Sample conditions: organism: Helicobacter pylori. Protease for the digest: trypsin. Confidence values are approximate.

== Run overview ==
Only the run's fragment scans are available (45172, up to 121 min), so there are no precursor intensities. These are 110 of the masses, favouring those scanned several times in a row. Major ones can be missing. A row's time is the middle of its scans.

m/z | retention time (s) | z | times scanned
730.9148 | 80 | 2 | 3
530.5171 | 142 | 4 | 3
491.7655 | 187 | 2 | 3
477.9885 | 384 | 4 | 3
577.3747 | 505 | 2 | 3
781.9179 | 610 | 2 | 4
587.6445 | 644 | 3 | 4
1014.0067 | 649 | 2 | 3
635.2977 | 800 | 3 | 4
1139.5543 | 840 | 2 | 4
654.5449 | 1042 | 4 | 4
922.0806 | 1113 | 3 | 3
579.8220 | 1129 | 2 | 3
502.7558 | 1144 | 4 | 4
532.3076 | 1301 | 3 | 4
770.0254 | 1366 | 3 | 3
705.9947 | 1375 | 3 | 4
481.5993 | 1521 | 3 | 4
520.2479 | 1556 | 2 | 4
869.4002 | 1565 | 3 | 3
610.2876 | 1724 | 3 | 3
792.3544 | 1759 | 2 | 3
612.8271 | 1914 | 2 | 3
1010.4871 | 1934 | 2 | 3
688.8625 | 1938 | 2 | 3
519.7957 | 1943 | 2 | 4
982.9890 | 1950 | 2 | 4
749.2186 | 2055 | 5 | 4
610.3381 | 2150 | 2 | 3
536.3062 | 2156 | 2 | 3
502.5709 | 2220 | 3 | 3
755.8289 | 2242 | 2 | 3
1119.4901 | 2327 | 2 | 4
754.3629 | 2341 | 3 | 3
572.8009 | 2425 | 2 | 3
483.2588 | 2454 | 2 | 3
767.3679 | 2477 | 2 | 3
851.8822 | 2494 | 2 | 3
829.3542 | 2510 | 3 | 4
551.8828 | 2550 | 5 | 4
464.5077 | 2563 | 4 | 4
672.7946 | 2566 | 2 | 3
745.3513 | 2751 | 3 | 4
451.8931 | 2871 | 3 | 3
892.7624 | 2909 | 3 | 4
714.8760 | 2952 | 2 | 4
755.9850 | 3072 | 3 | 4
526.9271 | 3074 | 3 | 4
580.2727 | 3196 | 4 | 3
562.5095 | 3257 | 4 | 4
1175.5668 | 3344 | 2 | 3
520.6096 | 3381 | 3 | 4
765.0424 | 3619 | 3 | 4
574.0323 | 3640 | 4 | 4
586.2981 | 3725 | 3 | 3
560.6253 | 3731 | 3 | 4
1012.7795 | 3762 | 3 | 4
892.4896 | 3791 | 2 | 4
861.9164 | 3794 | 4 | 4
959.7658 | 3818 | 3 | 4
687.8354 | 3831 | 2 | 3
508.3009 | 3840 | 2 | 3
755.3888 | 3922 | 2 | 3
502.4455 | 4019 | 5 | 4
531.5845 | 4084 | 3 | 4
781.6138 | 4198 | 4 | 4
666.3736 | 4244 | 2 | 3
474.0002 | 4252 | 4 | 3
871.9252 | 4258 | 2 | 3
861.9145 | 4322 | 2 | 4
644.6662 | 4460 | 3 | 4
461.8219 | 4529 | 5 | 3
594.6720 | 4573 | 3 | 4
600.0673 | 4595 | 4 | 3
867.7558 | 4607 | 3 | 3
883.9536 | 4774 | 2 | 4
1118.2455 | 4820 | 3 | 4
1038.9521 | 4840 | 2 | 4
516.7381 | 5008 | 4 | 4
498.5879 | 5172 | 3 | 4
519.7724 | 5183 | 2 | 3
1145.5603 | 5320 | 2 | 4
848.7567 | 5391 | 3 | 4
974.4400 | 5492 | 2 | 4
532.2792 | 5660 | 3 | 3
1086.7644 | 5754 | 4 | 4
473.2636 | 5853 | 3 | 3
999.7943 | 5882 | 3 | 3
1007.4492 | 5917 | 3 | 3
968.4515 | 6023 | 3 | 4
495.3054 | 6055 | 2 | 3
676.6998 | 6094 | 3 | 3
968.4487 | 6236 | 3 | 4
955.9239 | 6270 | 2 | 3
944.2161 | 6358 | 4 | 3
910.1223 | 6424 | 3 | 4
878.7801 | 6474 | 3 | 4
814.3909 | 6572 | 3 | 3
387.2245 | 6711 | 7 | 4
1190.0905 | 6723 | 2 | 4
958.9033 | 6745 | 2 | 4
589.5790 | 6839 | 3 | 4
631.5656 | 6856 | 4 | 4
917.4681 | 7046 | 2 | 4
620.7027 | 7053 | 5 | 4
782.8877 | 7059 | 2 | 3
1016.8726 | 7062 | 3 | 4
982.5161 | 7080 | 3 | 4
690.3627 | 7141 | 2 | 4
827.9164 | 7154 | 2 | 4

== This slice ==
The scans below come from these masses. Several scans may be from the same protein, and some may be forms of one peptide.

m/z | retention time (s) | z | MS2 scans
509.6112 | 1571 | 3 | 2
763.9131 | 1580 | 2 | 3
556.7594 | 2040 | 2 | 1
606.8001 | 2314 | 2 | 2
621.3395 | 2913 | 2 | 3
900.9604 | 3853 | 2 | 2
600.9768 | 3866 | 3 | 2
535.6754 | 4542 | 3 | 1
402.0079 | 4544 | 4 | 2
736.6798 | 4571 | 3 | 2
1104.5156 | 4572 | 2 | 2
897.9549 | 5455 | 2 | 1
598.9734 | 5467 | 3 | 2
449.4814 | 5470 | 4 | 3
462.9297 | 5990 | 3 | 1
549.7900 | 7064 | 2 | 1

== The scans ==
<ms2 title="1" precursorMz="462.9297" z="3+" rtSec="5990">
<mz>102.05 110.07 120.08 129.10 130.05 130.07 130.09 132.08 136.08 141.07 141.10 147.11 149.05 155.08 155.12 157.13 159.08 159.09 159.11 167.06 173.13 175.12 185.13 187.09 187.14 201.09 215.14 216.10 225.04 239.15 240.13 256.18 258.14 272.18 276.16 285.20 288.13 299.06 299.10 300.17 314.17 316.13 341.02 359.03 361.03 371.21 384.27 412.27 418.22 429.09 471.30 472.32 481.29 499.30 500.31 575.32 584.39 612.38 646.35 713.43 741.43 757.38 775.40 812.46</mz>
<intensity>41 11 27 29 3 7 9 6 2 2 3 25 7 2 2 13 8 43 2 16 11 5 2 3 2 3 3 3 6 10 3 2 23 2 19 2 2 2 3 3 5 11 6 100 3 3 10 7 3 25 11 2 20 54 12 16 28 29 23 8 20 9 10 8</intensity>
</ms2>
Peptide matches: {"VRGVSLEALWEK": "99%"}
Source protein: Transketolase (tkt, A0AAE7DTL5)
Identified fragments: {"b5": 499.30, "immonium W": 159.09, "immonium E": 102.05, "b6": 612.38, "y1-H2O": 129.10, "a6": 584.39, "b2-NH3^2": 120.08, "y1": 147.11, "y5": 646.35, "y2-H2O": 258.14, "b7": 741.43, "b5-H2O": 481.29, "y2": 276.16, "y4": 575.32, "internal AL-CO": 157.13, "a5": 471.30, "internal WE": 316.13, "a4": 384.27, "b2-NH3": 239.15, "y6": 775.40, "y1-NH3": 130.09, "y6-H2O": 757.38, "a7": 713.43, "b8": 812.46, "b4": 412.27, "internal LEA": 314.17, "internal LW": 300.17, "internal ALW": 371.21, "internal EA": 201.09, "a3": 285.20, "internal LW-CO": 272.18, "b2": 256.18, "internal AL": 185.13, "internal WE-CO": 288.13}

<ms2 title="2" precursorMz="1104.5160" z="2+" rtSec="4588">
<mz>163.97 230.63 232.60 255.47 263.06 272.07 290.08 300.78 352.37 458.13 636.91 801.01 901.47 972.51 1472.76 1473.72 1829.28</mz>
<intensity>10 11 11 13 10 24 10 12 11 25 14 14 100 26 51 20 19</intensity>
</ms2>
Peptide matches: {"EC(cam)EGFLGGSADLAPSNNTQLK": "60%"}
Source protein: Transketolase (tkt, A0AAE7DTL5), if the peptide is right
Identified fragments: {"y8": 901.47, "y15": 1472.76, "y9": 972.51, "b4-H2O": 458.13, "b2-H2O": 272.07, "b2": 290.08}

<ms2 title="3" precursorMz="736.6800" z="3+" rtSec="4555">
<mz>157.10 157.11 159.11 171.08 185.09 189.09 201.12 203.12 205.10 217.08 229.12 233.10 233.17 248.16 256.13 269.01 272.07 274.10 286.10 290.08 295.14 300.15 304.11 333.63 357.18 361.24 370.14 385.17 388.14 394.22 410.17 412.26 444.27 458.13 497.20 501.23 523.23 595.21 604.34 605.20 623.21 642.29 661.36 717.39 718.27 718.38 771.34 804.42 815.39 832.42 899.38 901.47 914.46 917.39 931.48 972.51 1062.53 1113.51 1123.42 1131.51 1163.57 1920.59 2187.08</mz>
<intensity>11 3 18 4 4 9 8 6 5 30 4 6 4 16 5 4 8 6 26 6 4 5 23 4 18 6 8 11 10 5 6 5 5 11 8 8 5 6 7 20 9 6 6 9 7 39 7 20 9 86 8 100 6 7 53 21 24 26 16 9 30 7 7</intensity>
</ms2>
Peptide matches: {"EC(cam)EGFLGGSADLAPSNNTQLK": "90%"}
Source protein: Transketolase (tkt, A0AAE7DTL5)
Identified fragments: {"y8": 901.47, "y9": 972.51, "b5-H2O": 605.20, "y7": 804.42, "b4-H2O": 458.13, "y6": 717.39, "b5": 623.21, "b2-H2O": 272.07, "internal SAD": 274.10, "b2": 290.08, "internal ADL": 300.15, "internal APS": 256.13}

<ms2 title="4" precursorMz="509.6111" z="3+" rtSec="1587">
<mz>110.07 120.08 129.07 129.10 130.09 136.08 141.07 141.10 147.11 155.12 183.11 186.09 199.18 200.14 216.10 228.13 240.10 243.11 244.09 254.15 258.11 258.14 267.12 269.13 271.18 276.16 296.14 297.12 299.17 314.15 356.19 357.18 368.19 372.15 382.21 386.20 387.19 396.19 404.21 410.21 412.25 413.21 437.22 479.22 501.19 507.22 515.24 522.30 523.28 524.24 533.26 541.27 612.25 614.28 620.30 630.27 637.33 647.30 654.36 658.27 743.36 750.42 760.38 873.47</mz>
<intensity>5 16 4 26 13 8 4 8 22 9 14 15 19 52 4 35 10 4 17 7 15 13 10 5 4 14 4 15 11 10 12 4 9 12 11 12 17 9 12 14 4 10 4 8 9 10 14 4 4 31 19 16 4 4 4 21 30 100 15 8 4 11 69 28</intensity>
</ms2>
Peptide matches: {"NLQGGALLINEQEK": "50%", "NIQGGALLINEQEK": "50%"}
Source protein: Polymer-forming cytoskeletal protein (HG562_07805, A0AAE7P5L3)
Identified fragments (first sequence): {"y5": 647.30, "y6": 760.38, "a2": 200.14, "b2": 228.13, "b6-NH3": 524.24, "b7-NH3": 637.33, "y7": 873.47, "y1-H2O": 129.10, "y1": 147.11, "y5-NH3": 630.27, "y4": 533.26, "y3-NH3": 387.19, "internal NE": 244.09, "b6": 541.27, "internal EQ": 258.11, "b7": 654.36, "internal QG": 186.09, "y4-H2O": 515.24, "y2": 276.16, "y1-NH3": 130.09, "y2-H2O": 258.14, "b3": 356.19, "y3": 404.21, "internal NEQ": 372.15, "y3-H2O": 386.20, "internal LQG": 299.17, "b8-NH3": 750.42, "internal EQ-H2O": 240.10, "internal QGGA": 314.15, "b4": 413.21, "internal NEQE": 501.19, "b4-NH3": 396.19, "internal INE": 357.18, "internal QGG": 243.11, "internal NE-CO": 216.10, "internal GA": 129.07, "y6-NH3": 743.36}

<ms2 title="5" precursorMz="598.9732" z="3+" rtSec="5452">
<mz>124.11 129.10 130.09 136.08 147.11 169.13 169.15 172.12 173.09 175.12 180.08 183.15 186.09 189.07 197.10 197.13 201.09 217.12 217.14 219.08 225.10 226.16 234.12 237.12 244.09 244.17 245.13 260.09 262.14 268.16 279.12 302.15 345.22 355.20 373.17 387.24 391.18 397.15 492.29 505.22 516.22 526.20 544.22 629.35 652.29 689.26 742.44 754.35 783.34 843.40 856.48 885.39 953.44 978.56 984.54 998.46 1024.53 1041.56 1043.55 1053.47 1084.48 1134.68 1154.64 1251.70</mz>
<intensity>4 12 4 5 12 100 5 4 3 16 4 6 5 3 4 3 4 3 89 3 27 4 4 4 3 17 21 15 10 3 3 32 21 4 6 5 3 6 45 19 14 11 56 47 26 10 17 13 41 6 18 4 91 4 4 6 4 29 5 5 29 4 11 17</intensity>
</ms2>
Peptide matches: {"HSGDFPLGQNLHFGIR": "99%"}
Source protein: Transketolase (tkt, A0AAE7DTL5)
Identified fragments: {"b5": 544.22, "y5": 629.35, "y4": 492.29, "y9": 1041.56, "b2": 225.10, "y3": 345.22, "y7": 856.48, "y11": 1251.70, "y6": 742.44, "y1": 175.12, "internal SGD": 260.09, "a5": 516.22, "b7": 754.35, "y10": 1154.64, "b5-H2O": 526.20, "b4": 397.15, "b10": 1053.47, "a2": 197.10, "y8": 984.54, "y9-NH3": 1024.53, "internal PLG": 268.16}

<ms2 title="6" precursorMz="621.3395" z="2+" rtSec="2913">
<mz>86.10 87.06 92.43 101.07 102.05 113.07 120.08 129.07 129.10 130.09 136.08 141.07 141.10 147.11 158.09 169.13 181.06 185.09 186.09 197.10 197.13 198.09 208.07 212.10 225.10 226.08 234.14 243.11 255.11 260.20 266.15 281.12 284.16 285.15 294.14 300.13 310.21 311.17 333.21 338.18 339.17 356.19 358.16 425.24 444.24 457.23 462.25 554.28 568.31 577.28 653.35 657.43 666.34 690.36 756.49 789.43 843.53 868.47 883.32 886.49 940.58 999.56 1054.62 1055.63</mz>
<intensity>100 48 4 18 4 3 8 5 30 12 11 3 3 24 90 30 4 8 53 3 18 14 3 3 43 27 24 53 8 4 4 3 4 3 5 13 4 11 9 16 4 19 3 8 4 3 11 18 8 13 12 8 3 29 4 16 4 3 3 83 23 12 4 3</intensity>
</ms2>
Peptide matches: {"QNLPVLDEVSK": "99%"}
Source protein: Transketolase (tkt, A0AAE7DTL5)
Identified fragments: {"immonium L/I": 86.10, "y8": 886.49, "b2": 243.11, "immonium N": 87.06, "b2-H2O": 225.10, "internal PV-CO": 169.13, "y1-H2O": 129.10, "y6": 690.36, "b2-NH3": 226.08, "y2": 234.14, "y1": 147.11, "b3": 356.19, "internal PV": 197.13, "a1": 101.07, "internal PVLDE": 554.28, "y7": 789.43, "b3-H2O": 338.18, "y5": 577.28, "y9": 999.56, "internal PVLDEV": 653.35, "y1-NH3": 130.09, "y4": 462.25, "y3": 333.21, "internal PVLD": 425.24, "b3-NH3": 339.17, "immonium E": 102.05, "y4-H2O": 444.24, "internal LPV": 310.21, "internal LDE": 358.16, "y8-H2O": 868.47, "internal VLDE": 457.23}

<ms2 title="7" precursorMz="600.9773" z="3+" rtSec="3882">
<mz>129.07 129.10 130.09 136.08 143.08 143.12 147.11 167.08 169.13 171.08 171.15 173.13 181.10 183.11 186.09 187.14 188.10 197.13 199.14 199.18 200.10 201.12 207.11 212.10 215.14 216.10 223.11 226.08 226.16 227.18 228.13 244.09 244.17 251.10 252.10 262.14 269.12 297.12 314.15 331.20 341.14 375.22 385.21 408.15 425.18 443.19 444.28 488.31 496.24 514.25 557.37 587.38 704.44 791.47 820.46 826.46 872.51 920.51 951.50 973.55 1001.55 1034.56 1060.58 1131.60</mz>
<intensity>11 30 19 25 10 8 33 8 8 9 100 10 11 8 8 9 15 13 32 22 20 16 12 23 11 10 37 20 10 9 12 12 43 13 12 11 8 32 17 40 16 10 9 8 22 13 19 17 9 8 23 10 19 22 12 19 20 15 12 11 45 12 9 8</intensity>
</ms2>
Peptide matches: {"ENAQINPNESFIISPK": "99%"}
Source protein: a variant or close relative of Transketolase (tkt, A0AAE7DTL5)
Identified fragments: {"y2": 244.17, "y3": 331.20, "y1": 147.11, "b3-H2O": 297.12, "y1-H2O": 129.10, "y5": 557.37, "b4-H2O": 425.18, "y7": 791.47, "b2-H2O": 226.08, "y4": 444.28, "y6": 704.44, "y1-NH3": 130.09, "internal NAQ": 314.15, "internal PNE": 341.14, "y8": 920.51, "b4": 443.19, "b2": 244.09, "y9": 1034.56, "y2-H2O": 226.16, "a2": 216.10, "y10": 1131.60}

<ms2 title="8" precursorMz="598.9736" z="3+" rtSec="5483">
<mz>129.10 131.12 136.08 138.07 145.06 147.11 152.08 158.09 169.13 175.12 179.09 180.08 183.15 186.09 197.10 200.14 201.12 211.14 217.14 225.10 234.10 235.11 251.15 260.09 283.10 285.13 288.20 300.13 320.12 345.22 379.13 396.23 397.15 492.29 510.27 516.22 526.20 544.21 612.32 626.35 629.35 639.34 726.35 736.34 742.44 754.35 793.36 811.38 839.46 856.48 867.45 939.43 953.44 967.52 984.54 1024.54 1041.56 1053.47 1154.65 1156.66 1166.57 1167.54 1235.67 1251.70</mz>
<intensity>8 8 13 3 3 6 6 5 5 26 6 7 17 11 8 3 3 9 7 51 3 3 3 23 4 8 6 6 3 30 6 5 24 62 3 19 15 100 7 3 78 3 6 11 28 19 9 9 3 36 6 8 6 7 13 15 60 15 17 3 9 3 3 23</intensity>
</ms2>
Same precursor as scan 5. Recurring here: that scan's y4, y5, y6, y7, y8, y9, y10 and y11.
Peptide matches: {"HSGDFPLGQNLHFGIR": "99%"}
Source protein: Transketolase (tkt, A0AAE7DTL5)
Identified fragments: {"b5": 544.21, "y5": 629.35, "y4": 492.29, "y9": 1041.56, "b2": 225.10, "y7": 856.48, "y3": 345.22, "y6": 742.44, "y1": 175.12, "b4": 397.15, "internal SGD": 260.09, "y11": 1251.70, "a5": 516.22, "b7": 754.35, "y10": 1154.65, "internal PL-CO": 183.15, "b10": 1053.47, "b5-H2O": 526.20, "y9-NH3": 1024.54, "y8": 984.54, "internal GQ": 186.09, "b7-H2O": 736.34, "b8": 811.38, "b8-H2O": 793.36, "internal PL": 211.14, "b9": 939.43, "a2": 197.10, "internal HF": 285.13, "y5-NH3": 612.32, "y8-NH3": 967.52, "a7": 726.35, "internal GQN": 300.13, "b4-H2O": 379.13, "y2": 288.20, "y1-NH3": 158.09, "internal PLGQ": 396.23, "y11^2": 626.35, "internal PLGQN": 510.27, "internal LH": 251.15, "y7-NH3": 839.46, "internal GDF": 320.12, "internal SG": 145.06}

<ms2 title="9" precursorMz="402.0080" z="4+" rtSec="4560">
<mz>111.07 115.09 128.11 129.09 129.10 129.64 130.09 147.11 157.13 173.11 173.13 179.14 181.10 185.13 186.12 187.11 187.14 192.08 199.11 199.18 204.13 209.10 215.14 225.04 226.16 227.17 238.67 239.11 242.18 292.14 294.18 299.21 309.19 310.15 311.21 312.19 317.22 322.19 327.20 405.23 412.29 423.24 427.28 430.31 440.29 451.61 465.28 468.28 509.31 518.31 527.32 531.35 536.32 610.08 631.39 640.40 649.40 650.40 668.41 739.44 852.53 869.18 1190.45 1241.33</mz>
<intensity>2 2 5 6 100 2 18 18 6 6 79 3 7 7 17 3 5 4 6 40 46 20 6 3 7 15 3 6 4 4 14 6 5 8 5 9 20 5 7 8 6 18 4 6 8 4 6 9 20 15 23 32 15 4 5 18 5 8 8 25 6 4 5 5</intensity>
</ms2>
Peptide matches: {"SIKPTLLIAHTIIGK": "99%"}
Source protein: Transketolase (tkt, A0AAE7DTL5)
Identified fragments: {"y1-H2O": 129.10, "a2": 173.13, "y2": 204.13, "internal LL-CO": 199.18, "y5": 531.35, "y7": 739.44, "b5": 527.32, "y3": 317.22, "internal AH": 209.10, "b5-H2O": 509.31, "y1": 147.11, "internal IAHT": 423.24, "y1-NH3": 130.09, "b6": 640.40, "y2-H2O": 186.12, "internal LL": 227.17, "b3-NH3": 312.19, "y6": 668.41, "y6-H2O": 650.40, "internal IKPT": 440.29, "internal AHT": 310.15, "internal KPT": 327.20, "internal KP": 226.16, "internal PT-H2O": 181.10, "internal IA": 185.13, "internal PT": 199.11, "internal HTII": 465.28, "internal HT": 239.11, "y4-H2O": 412.29, "y4": 430.31, "internal TL": 215.14, "y8": 852.53, "internal IA-CO": 157.13, "y3-H2O": 299.21, "internal TL-CO": 187.14, "internal KPT-H2O": 309.19, "b3-H2O": 311.21, "internal IAH": 322.19, "internal AHT-H2O": 292.14, "internal IK": 242.18, "y2-NH3": 187.11}

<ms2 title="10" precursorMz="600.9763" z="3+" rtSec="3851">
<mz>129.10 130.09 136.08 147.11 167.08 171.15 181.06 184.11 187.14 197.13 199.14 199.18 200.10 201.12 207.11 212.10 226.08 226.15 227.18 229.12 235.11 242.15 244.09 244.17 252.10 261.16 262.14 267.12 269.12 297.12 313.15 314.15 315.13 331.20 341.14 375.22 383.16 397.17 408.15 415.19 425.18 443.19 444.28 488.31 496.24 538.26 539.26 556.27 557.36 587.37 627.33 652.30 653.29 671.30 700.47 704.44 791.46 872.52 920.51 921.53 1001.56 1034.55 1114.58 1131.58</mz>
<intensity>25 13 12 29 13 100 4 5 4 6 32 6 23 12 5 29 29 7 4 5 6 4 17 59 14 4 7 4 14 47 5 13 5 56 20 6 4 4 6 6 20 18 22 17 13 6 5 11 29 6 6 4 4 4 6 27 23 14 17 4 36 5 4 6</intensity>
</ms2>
The same precursor as scan 7. Shared peaks include that scan's y2, y3, y4, y5, y6, y7, y8 and y9.
Peptide matches: {"ENAQINPNESFIISPK": "99%"}
Source protein: a variant or close relative of Transketolase (tkt, A0AAE7DTL5)
Identified fragments: {"y2": 244.17, "y3": 331.20, "b3-H2O": 297.12, "b2-H2O": 226.08, "internal NP": 212.10, "y1": 147.11, "y5": 557.36, "y6": 704.44, "y1-H2O": 129.10, "internal AQ": 200.10, "y7": 791.46, "y4": 444.28, "internal PNE": 341.14, "b4-H2O": 425.18, "b4": 443.19, "y8": 920.51, "b2": 244.09, "internal NAQ": 314.15, "y1-NH3": 130.09, "internal IS": 201.12, "b5": 556.27, "y2-H2O": 226.15, "b5-H2O": 538.26, "internal II-CO": 199.18, "internal SF": 235.11, "internal NP-CO": 184.11, "b3": 315.13, "internal SF-CO": 207.11, "y9": 1034.55, "internal II": 227.18, "y10-NH3": 1114.58, "b6-NH3": 653.29, "b6-H2O": 652.30, "internal QI": 242.15, "internal FI": 261.16}

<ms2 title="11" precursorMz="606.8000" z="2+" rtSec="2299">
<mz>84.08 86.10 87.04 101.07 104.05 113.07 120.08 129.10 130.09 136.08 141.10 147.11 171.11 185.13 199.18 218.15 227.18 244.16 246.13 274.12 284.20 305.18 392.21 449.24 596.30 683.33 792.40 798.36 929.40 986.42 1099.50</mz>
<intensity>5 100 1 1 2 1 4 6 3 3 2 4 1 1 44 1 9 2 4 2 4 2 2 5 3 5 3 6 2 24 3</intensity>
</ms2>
Peptide matches: {"IIGMDSFGSSAK": "99%"}
Source protein: Transketolase (tkt, A0AAE7DTL5)
Identified fragments: {"immonium L/I": 86.10, "a2": 199.18, "y10": 986.42, "b2": 227.18, "y8": 798.36, "y1-H2O": 129.10, "y7": 683.33, "y5": 449.24, "immonium K-NH3": 84.08, "b3": 284.20, "y1": 147.11, "immonium F": 120.08, "y6": 596.30, "y11": 1099.50, "y1-NH3": 130.09, "immonium M": 104.05, "y3": 305.18, "y9": 929.40, "y4": 392.21, "y2": 218.15, "internal IG": 171.11}

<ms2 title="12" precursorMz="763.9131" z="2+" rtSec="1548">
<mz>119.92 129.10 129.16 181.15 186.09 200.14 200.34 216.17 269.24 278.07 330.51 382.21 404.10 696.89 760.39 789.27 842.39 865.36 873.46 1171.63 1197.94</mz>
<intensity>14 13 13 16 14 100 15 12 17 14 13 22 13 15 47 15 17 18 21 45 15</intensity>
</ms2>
Peptide matches: {"NLQGGALLINEQEK": "30%", "NIQGGALLINEQEK": "30%"}
Source protein: Polymer-forming cytoskeletal protein (HG562_07805, A0AAE7P5L3), if the peptide is right
Identified fragments (first sequence): {"a2": 200.14, "y6": 760.39, "y11": 1171.63, "y7": 873.46, "internal QG": 186.09, "y1-H2O": 129.10}

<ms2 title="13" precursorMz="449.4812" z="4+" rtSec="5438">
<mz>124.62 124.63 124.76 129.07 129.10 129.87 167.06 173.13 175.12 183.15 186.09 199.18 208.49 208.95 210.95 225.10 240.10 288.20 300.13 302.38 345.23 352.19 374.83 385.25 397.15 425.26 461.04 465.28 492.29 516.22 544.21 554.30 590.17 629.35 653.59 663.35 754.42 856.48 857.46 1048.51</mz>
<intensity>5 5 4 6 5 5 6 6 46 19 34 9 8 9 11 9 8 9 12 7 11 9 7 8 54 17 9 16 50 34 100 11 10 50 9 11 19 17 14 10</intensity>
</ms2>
The same neutral mass as scan 5, in a different charge state and at about the same time. Recurring here: that scan's b2, b4, b5, y1, y3, y4, y5 and y7.
Peptide matches: {"HSGDFPLGQNLHFGIR": "99%"}
Source protein: Transketolase (tkt, A0AAE7DTL5)
Identified fragments: {"b5": 544.21, "b4": 397.15, "y4": 492.29, "y5": 629.35, "y1": 175.12, "a5": 516.22, "internal GQ": 186.09, "y7": 856.48, "internal GQN": 300.13, "y3": 345.23, "b2": 225.10, "y2": 288.20}

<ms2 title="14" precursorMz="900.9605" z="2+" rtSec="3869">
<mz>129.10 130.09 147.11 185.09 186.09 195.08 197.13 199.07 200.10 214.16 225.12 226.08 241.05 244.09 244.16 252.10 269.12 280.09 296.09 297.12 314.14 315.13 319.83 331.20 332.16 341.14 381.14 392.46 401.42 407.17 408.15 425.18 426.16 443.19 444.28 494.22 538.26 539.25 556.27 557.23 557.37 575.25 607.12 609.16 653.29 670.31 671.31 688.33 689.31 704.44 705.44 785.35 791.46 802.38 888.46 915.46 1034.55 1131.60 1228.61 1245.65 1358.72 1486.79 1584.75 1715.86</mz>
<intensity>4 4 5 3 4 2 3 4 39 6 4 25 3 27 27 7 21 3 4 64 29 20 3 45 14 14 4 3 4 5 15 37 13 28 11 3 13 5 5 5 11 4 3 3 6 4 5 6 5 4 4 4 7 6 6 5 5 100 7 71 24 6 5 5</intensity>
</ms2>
Same neutral mass as scan 10, at another charge and at about the same time. Shared peaks include that scan's b5, y1, y2, y3, y4, y5, y7 and y9.
Peptide matches: {"ENAQINPNESFIISPK": "99%"}
Source protein: a variant or close relative of Transketolase (tkt, A0AAE7DTL5)
Identified fragments: {"y10": 1131.60, "y11": 1245.65, "b3-H2O": 297.12, "y3": 331.20, "internal AQ": 200.10, "b4-H2O": 425.18, "internal NAQ": 314.14, "b4": 443.19, "y2": 244.16, "b2": 244.09, "b2-H2O": 226.08, "y12": 1358.72, "b3": 315.13, "internal PNE": 341.14, "b5-H2O": 538.26, "b4-NH3": 426.16, "y5": 557.37, "y4": 444.28, "y7": 791.46, "y11-NH3": 1228.61, "b6-NH3": 653.29, "internal PNESFI": 688.33, "y13": 1486.79, "y1": 147.11, "y9": 1034.55, "b5-NH3": 539.25, "b5": 556.27, "internal PNESF": 575.25, "y1-NH3": 130.09, "b6": 670.31, "y1-H2O": 129.10, "internal NA": 186.09, "internal SP": 185.09}

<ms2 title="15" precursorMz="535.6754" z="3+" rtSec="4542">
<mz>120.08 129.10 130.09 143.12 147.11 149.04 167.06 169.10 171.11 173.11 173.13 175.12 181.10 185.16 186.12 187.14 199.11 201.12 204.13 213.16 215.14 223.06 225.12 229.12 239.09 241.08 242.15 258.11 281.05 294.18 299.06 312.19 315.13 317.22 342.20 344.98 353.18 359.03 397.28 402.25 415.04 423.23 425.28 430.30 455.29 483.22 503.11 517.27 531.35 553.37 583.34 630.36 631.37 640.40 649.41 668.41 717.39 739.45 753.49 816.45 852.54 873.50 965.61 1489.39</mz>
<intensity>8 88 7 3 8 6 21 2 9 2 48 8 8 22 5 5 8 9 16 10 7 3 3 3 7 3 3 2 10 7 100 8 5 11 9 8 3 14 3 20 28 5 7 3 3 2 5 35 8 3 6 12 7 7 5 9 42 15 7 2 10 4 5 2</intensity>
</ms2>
The same neutral mass as scan 9, at another charge and at about the same time. The peaks in common include that scan's b6, y1, y2, y3, y4, y5, y6 and y7.
Peptide matches: {"SIKPTLLIAHTIIGK": "99%"}
Source protein: Transketolase (tkt, A0AAE7DTL5)
Identified fragments: {"y1-H2O": 129.10, "a2": 173.13, "y2": 204.13, "y7": 739.45, "y3": 317.22, "b2": 201.12, "y6": 668.41, "y5": 531.35, "b3-NH3": 312.19, "y1": 147.11, "b6": 640.40, "b7": 753.49, "b8-NH3^2": 425.28, "y1-NH3": 130.09, "y9": 965.61, "y2-H2O": 186.12, "internal IAHT": 423.23, "y4": 430.30}

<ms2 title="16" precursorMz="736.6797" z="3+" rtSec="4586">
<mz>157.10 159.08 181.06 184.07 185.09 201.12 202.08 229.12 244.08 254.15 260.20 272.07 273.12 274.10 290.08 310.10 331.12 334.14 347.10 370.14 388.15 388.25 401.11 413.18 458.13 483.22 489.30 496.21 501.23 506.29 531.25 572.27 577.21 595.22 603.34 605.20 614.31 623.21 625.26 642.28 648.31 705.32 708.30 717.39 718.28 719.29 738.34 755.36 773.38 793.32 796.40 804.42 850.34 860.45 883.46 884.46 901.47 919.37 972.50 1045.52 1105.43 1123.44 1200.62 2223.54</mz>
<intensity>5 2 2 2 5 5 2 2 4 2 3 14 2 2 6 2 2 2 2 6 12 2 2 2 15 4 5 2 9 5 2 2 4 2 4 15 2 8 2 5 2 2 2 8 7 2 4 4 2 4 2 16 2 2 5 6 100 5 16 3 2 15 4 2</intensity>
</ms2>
Same precursor as scan 3. Shared peaks include that scan's b2, b5, y6, y7, y8 and y9.
Peptide matches: {"EC(cam)EGFLGGSADLAPSNNTQLK": "99%"}
Source protein: Transketolase (tkt, A0AAE7DTL5)
Identified fragments: {"y8": 901.47, "y7": 804.42, "y9": 972.50, "b11": 1123.44, "b4-H2O": 458.13, "b5-H2O": 605.20, "b2-H2O": 272.07, "y6": 717.39, "b5": 623.21, "b6-H2O": 718.28, "y8-NH3": 884.46, "b2": 290.08, "y8-H2O": 883.46, "y4": 489.30, "b9-H2O": 919.37, "internal PS-CO": 157.10, "internal PSNNTQ": 642.28, "internal PS": 185.09, "internal DL-CO": 201.12, "b7": 793.32, "y11": 1200.62, "y5": 603.34, "y2": 260.20, "internal SAD": 274.10, "b11-H2O": 1105.43, "a5": 595.22, "y3": 388.25, "internal DL": 229.12, "internal EGF": 334.14, "b3-H2O": 401.11, "internal SA": 159.08, "internal SN-H2O": 184.07, "b8": 850.34, "internal SN": 202.08, "internal GSAD": 331.12, "internal C(cam)EG": 347.10, "internal GGSA": 273.12, "internal PSNN": 413.18}

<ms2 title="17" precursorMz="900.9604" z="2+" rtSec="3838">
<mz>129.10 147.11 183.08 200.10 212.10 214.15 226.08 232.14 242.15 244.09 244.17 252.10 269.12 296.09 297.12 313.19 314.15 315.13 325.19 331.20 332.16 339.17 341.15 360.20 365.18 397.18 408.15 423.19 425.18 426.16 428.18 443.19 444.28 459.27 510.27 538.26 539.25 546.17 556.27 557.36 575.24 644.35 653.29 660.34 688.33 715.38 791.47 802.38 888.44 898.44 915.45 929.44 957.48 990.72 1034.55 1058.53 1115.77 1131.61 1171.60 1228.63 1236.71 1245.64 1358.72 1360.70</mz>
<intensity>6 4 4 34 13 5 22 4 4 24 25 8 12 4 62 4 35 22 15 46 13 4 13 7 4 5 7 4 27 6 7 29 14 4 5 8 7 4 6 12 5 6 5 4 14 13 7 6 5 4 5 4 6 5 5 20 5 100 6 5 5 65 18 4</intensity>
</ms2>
Same precursor as scan 14. Recurring here: that scan's y3, y4, y5, y7, y9, y10, y11 and y12.
Peptide matches: {"ENAQINPNESFIISPK": "99%"}
Source protein: a variant or close relative of Transketolase (tkt, A0AAE7DTL5)
Identified fragments: {"y10": 1131.61, "y11": 1245.64, "b3-H2O": 297.12, "y3": 331.20, "internal NAQ": 314.15, "internal AQ": 200.10, "b4": 443.19, "b4-H2O": 425.18, "y2": 244.17, "b2": 244.09, "b3": 315.13, "b2-H2O": 226.08, "y12": 1358.72, "internal INP": 325.19, "internal PNESFI": 688.33, "y4": 444.28, "internal PNE": 341.15, "internal NP": 212.10, "y5": 557.36, "b5-H2O": 538.26, "b5-NH3": 539.25, "internal PNES": 428.18, "y7": 791.47, "b5": 556.27, "b4-NH3": 426.16, "y1-H2O": 129.10, "y9": 1034.55, "b6-NH3": 653.29, "internal PNESF": 575.24, "internal QI-CO": 214.15, "y1": 147.11, "internal QI": 242.15, "y3-H2O": 313.19}

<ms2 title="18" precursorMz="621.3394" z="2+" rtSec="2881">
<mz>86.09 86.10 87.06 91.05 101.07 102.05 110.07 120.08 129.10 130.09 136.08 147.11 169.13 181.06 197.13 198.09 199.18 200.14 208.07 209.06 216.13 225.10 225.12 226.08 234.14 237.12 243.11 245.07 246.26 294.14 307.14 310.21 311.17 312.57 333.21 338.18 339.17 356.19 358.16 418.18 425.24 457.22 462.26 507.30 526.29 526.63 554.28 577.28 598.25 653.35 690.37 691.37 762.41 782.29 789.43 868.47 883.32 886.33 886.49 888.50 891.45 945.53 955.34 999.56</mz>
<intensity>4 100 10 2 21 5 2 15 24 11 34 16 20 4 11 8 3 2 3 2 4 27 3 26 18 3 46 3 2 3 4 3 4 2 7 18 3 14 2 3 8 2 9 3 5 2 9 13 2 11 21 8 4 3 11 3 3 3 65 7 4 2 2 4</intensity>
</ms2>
Same precursor as scan 6. Shared peaks include scan 6's y2, y3, y4, y5, y6, y7, y8 and y9.
Peptide matches: {"QNLPVLDEVSK": "99%"}
Source protein: Transketolase (tkt, A0AAE7DTL5)
Identified fragments: {"immonium L/I": 86.10, "y8": 886.49, "b2": 243.11, "b2-H2O": 225.10, "b2-NH3": 226.08, "y1-H2O": 129.10, "a1": 101.07, "y6": 690.37, "internal PV-CO": 169.13, "b3-H2O": 338.18, "y2": 234.14, "y1": 147.11, "b3": 356.19, "y5": 577.28, "internal PVLDEV": 653.35, "y1-NH3": 130.09, "internal PV": 197.13, "y7": 789.43, "immonium N": 87.06, "y4": 462.26, "internal PVLDE": 554.28, "internal PVLD": 425.24, "y3": 333.21, "immonium E": 102.05, "y2-H2O": 216.13, "y9": 999.56, "b7-H2O": 762.41, "b8-H2O": 891.45, "b3-NH3": 339.17, "internal LPV": 310.21, "y8-H2O": 868.47, "internal DE": 245.07, "internal LDE": 358.16}

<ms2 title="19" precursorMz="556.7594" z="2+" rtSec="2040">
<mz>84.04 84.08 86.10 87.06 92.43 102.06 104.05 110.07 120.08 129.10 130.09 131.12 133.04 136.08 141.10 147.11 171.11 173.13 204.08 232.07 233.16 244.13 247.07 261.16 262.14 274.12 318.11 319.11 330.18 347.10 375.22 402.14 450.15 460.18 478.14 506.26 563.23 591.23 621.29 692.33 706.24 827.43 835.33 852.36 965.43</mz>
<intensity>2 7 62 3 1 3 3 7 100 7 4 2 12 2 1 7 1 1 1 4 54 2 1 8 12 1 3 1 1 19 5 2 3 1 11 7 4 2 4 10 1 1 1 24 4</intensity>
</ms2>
Peptide matches: {"FLC(cam)ADMIDK": "99%"}
Source protein: Transketolase (tkt, A0AAE7DTL5)
Identified fragments: {"immonium F": 120.08, "immonium L/I": 86.10, "a2": 233.16, "y7": 852.36, "internal C(cam)AD": 347.10, "y2": 262.14, "immonium C(cam)": 133.04, "internal C(cam)ADM": 478.14, "y6": 692.33, "b2": 261.16, "y4": 506.26, "y1-H2O": 129.10, "y1": 147.11, "immonium K-NH3": 84.08, "y3": 375.22, "y5": 621.29, "y1-NH3": 130.09, "y8": 965.43, "internal C(cam)A": 232.07, "immonium M": 104.05, "internal ADM": 318.11, "y2-H2O": 244.13, "internal C(cam)A-CO": 204.08, "y7-NH3": 835.33, "internal LC(cam)AD": 460.18, "internal LC(cam)": 274.12, "internal DM": 247.07}

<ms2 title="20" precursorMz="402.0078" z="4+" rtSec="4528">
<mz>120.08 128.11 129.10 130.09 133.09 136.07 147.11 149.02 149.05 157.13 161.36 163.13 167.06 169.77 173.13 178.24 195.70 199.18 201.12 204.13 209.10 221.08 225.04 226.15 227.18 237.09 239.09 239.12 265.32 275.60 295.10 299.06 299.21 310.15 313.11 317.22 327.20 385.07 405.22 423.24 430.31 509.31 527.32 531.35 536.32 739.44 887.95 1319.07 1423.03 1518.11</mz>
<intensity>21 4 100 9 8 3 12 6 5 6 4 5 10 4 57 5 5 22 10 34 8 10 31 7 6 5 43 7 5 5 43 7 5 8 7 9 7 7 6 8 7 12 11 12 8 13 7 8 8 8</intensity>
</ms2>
Same precursor as scan 9. Recurring here: scan 9's b5, y1, y2, y3, y4, y5 and y7.
Peptide matches: {"SIKPTLLIAHTIIGK": "99%"}
Source protein: Transketolase (tkt, A0AAE7DTL5)
Identified fragments: {"y1-H2O": 129.10, "a2": 173.13, "y2": 204.13, "y7": 739.44, "y5": 531.35, "y1": 147.11, "b5-H2O": 509.31, "b5": 527.32, "b2": 201.12, "y1-NH3": 130.09, "y3": 317.22, "internal IAHT": 423.24, "internal AHT": 310.15, "y4": 430.31, "internal KPT": 327.20, "y3-H2O": 299.21}

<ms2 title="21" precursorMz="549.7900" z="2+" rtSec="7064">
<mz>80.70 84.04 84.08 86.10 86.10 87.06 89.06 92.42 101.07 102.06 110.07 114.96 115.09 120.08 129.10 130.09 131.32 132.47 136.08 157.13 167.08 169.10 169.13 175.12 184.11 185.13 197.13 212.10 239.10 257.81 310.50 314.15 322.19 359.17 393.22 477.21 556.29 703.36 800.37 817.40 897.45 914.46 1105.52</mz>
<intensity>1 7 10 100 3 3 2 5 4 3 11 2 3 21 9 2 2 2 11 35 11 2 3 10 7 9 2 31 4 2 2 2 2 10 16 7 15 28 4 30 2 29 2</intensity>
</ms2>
Peptide matches: {"ALPNFYAFR": "99%"}
Source protein: Transketolase (tkt, A0AAE7DTL5)
Identified fragments: {"immonium L/I": 86.10, "a2": 157.13, "internal PN": 212.10, "y6": 817.40, "y7": 914.46, "y5": 703.36, "immonium F": 120.08, "y3": 393.22, "y4": 556.29, "immonium Y": 136.08, "y1": 175.12, "internal PNF": 359.17, "b2": 185.13, "internal PN-CO": 184.11, "y6-NH3": 800.37, "immonium N": 87.06, "y2": 322.19}

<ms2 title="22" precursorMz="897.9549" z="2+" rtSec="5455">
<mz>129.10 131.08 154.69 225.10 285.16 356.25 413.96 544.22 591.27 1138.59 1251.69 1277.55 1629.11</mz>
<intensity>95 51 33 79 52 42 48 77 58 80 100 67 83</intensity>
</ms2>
Same neutral mass as scan 5, in a different charge state and at about the same time. Recurring here: scan 5's b2, b5 and y11.
Peptide matches: {"HSGDFPLGQNLHFGIR": "60%"}
Source protein: Transketolase (tkt, A0AAE7DTL5), if the peptide is right
Identified fragments: {"y11": 1251.69, "b2": 225.10, "b5": 544.22}

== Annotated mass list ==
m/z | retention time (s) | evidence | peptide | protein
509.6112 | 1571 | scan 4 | NLQGGALLINEQEK (I or L uncertain) | Polymer-forming cytoskeletal protein (A0AAE7P5L3)
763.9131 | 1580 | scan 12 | NLQGGALLINEQEK (only a guess) | Polymer-forming cytoskeletal protein (A0AAE7P5L3), if the peptide is right
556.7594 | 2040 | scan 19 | FLC(cam)ADMIDK | tkt
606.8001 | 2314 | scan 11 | IIGMDSFGSSAK | tkt
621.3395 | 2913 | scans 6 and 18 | QNLPVLDEVSK | tkt
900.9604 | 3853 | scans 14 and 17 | ENAQINPNESFIISPK | a variant or close relative of tkt
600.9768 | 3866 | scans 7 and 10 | ENAQINPNESFIISPK | a variant or close relative of tkt
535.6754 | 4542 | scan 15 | SIKPTLLIAHTIIGK | tkt
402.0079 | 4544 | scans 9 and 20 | SIKPTLLIAHTIIGK | tkt
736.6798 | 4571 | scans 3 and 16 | EC(cam)EGFLGGSADLAPSNNTQLK | tkt
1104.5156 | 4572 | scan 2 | EC(cam)EGFLGGSADLAPSNNTQLK (uncertain) | tkt, if the peptide is right
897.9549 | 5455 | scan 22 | HSGDFPLGQNLHFGIR (uncertain) | tkt, if the peptide is right
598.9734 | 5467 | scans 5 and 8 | HSGDFPLGQNLHFGIR | tkt
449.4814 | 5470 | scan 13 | HSGDFPLGQNLHFGIR | tkt
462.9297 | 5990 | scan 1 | VRGVSLEALWEK | tkt
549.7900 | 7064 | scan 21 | ALPNFYAFR | tkt

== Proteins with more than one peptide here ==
- Scans 1, 3, 5, 6, 7, 8, 9, 10, 11, 13, 14, 15, 16, 17, 18, 19, 20 and 21: 9 peptides of Transketolase (tkt, A0AAE7DTL5) or of its close relatives. Scans 2 and 22 may belong here too.